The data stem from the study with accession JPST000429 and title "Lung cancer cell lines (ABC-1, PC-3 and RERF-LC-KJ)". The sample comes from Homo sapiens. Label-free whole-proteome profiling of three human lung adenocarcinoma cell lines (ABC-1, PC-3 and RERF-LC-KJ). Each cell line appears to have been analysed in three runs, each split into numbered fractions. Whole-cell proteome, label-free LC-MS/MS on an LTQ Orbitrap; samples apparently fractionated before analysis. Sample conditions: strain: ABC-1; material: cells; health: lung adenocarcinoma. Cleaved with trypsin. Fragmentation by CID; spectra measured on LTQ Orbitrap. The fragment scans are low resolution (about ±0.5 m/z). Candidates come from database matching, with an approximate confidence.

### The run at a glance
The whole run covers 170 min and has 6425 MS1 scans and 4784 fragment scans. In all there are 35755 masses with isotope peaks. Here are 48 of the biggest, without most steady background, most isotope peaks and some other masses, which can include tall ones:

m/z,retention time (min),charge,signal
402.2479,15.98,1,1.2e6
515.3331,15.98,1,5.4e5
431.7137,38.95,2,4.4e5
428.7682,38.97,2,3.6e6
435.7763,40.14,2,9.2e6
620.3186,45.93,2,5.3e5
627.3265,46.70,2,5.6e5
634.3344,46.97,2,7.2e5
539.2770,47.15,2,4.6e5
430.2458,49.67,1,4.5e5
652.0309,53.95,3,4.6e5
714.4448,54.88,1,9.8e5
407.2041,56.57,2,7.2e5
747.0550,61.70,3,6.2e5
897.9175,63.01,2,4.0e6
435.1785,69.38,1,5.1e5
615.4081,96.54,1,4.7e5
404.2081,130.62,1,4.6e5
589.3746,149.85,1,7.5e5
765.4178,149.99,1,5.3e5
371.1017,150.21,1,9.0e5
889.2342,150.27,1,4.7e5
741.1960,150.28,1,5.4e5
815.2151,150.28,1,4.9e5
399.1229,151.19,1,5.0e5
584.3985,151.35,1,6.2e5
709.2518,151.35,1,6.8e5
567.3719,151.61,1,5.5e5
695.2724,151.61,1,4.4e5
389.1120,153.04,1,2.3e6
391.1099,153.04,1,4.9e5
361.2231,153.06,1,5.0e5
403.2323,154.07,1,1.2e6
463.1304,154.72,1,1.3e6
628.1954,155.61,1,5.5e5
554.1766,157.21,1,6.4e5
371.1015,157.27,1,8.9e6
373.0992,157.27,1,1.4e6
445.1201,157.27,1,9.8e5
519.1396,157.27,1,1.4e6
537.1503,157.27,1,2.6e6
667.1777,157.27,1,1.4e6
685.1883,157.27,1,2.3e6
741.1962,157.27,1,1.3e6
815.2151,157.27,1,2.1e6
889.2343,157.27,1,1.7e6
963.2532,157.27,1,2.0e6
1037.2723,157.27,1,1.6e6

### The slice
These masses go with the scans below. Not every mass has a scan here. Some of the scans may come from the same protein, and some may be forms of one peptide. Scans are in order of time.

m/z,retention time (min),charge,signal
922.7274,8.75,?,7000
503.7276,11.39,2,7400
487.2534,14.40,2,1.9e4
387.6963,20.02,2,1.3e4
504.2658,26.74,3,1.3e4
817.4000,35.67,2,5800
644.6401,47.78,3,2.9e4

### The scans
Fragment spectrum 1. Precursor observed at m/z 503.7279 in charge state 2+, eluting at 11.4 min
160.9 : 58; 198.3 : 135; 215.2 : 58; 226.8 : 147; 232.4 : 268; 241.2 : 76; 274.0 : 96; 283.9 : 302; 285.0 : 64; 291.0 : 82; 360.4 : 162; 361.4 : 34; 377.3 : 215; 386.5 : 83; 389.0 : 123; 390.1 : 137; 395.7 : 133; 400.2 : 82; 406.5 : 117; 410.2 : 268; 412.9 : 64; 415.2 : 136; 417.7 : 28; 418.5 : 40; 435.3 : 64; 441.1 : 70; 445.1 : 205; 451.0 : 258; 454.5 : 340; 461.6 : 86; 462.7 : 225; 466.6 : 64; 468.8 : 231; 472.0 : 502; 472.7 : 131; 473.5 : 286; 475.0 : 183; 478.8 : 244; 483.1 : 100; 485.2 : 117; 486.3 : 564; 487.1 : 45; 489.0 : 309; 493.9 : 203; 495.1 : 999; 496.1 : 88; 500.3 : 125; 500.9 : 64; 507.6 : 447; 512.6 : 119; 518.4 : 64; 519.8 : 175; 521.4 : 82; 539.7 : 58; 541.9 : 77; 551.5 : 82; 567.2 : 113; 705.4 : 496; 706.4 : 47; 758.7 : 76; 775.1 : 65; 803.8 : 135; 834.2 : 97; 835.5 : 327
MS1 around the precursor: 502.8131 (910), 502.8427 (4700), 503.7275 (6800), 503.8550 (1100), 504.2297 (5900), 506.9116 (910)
Matched peaks:
232.4: y2 +GR
360.4: y3 +Q
705.4: y6 +DTE
518.4: b5
215.2: y2-NH3
500.3: b5-H2O
495.1: precursor-H2O++
361.4: y3 13C
706.4: y6 13C
Suggested sequence: ATEDTEQGR
Estimated confidence: 95%

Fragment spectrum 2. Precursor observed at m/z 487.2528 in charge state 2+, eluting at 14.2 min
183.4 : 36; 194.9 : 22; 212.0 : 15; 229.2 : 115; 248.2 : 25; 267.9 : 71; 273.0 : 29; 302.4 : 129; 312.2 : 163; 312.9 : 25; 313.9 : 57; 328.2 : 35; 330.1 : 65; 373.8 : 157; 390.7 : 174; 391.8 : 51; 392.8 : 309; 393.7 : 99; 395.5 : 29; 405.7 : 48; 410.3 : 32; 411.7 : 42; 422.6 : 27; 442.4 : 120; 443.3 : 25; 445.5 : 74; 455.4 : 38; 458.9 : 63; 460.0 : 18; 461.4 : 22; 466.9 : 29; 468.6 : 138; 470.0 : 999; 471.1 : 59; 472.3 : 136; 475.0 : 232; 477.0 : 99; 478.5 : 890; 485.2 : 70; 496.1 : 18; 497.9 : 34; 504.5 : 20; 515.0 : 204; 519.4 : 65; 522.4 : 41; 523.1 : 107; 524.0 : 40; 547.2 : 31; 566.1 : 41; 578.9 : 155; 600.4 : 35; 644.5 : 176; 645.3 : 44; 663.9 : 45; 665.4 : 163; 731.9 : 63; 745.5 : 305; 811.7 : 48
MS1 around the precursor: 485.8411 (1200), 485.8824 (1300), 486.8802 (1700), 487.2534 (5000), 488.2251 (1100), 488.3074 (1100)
Matched peaks:
248.2: y2 +TK
644.5: y6
745.5: y7 +T
229.2: b2 +NN
212.0: b2-NH3
312.2: b3-H2O
478.5: precursor-H2O++
Suggested sequence: NNTEAPVTK
Estimated confidence: 90%

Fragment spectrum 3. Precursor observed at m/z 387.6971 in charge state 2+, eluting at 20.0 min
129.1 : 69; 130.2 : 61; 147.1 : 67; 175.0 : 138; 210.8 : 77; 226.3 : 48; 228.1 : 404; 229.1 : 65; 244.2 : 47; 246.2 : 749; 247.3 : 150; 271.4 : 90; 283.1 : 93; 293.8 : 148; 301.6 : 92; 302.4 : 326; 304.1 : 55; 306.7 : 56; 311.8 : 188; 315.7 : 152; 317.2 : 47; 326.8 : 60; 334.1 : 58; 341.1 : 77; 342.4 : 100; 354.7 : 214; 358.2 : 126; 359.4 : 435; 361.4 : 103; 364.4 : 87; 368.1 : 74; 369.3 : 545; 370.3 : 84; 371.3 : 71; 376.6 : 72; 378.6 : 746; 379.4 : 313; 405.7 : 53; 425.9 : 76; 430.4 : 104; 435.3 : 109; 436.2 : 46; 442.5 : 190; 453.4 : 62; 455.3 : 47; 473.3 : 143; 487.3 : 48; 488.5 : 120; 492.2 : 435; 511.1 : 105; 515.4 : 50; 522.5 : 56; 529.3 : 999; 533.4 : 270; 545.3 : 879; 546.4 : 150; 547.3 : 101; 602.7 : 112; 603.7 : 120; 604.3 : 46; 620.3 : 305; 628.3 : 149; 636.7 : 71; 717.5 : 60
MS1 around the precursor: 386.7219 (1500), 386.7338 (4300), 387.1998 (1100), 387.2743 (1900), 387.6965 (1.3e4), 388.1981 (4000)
Matched peaks:
147.1: y1 +K
246.2: y2 +V
492.2: y4 +MD
620.3: y5 +Q
717.5: y6 +P
359.4: y6++
283.1: b3 +GPQ
529.3: b5 +MD
628.3: b6 +V
129.1: y1-H2O
228.1: y2-H2O
378.6: precursor-H2O++
Suggested sequence: GPQMDVK
Estimated confidence: 99%

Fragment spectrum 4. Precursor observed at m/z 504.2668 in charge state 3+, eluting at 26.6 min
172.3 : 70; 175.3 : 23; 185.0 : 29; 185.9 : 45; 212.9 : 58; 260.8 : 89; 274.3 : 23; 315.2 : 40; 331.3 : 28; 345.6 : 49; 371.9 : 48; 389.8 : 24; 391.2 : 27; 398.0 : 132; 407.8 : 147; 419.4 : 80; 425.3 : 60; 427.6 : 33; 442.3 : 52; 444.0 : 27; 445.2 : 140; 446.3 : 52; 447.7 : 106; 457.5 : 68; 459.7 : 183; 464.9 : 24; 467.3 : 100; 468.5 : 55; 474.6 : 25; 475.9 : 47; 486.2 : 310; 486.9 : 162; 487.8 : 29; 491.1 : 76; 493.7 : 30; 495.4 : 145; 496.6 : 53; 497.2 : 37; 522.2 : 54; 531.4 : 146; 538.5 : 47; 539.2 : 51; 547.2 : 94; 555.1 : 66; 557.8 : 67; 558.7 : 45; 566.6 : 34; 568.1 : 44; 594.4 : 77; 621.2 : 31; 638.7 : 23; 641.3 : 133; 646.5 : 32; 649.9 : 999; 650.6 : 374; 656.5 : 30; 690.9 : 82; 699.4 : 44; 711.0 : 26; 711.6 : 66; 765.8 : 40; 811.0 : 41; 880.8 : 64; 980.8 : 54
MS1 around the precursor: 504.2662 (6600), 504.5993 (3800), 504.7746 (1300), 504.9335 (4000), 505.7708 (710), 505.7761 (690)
Matched peaks:
547.2: y4
690.9: y6 +GS
495.4: y9++ +EIG
260.8: b2 +ME
407.8: b3 +F
649.9: b5 +LE
486.9: y9-NH3++ or y9-H2O++
Suggested sequence: MEFLEIGGSKPFR
Estimated confidence: 90%

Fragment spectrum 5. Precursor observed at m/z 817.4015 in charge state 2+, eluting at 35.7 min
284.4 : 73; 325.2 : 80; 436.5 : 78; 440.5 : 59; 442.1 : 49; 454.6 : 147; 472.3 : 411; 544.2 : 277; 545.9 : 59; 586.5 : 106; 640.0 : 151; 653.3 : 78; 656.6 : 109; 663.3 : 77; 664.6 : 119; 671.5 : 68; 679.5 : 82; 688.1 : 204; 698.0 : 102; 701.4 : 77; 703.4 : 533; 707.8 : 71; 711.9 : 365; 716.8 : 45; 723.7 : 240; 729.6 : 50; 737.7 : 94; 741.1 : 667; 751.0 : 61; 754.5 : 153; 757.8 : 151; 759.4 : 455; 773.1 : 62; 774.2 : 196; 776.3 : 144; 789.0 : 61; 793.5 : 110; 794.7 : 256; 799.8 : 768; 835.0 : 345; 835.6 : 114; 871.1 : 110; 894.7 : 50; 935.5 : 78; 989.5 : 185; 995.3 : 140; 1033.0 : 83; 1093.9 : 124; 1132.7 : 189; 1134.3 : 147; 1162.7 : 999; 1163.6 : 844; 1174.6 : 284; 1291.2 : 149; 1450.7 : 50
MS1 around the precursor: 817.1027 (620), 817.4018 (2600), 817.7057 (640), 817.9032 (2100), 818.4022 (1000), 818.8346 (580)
Matched peaks:
711.9: y7
1033.0: y10 +SM[Oxidation]S
1291.2: y12 +EE
472.3: b4
688.1: b6 +ES
835.0: b7 +M[Oxidation]
Suggested sequence: KITEESM[Oxidation]SVNASHGK
Estimated confidence: 90%

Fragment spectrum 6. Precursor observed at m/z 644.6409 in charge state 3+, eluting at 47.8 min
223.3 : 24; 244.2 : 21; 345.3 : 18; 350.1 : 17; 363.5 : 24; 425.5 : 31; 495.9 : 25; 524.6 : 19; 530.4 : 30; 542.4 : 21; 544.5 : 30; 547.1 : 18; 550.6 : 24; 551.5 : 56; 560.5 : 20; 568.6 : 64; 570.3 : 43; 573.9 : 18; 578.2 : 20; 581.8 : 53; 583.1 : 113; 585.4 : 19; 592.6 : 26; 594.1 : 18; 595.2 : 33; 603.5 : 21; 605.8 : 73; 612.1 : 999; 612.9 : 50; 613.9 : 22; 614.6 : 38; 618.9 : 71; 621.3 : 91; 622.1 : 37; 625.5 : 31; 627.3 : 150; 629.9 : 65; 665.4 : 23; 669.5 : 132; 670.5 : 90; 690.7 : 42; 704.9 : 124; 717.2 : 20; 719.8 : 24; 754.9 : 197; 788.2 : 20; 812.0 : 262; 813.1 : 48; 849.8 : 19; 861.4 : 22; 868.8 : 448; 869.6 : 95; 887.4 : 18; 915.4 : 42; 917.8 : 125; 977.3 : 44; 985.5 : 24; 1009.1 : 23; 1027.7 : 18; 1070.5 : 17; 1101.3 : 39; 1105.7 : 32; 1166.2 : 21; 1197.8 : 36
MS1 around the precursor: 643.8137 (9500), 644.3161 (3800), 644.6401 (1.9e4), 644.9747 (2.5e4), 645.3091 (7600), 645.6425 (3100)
Matched peaks:
612.1: b11-H2O++
621.3: b11++ or y16+++
Suggested sequence: ASSEEDDHN[Deamidated]RVLSKGMR
Estimated confidence: 35%
Also possible: ASSEEDDHNRVLSKGMR at M+1 (10%); something else (55%)
A deamidated peptide is hard to tell from a heavier isotope of the unmodified one.

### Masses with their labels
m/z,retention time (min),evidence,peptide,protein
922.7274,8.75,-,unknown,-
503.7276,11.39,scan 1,ATEDTEQGR,AHNAK2
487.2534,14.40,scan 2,NNTEAPVTK,a variant or close relative of SLC34A2
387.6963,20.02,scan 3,GPQMDVK,AHNAK2
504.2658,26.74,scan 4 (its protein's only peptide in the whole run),MEFLEIGGSKPFR,ARL9 (rests on one peptide)
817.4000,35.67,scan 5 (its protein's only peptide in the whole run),KITEESM[Oxidation]SVNASHGK,KIAA0408 (rests on one peptide)
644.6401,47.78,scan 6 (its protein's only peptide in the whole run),ASSEEDDHN[Deamidated]RVLSKGMR (only a guess),"ANK3, if the peptide is right (rests on one peptide)"

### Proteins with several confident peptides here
- Scans 1 and 3: 2 peptides of Protein AHNAK2 (AHNAK2, Q8IVF2). These scans cover residues 605-613 and 1758-1764 of its 5795 residues.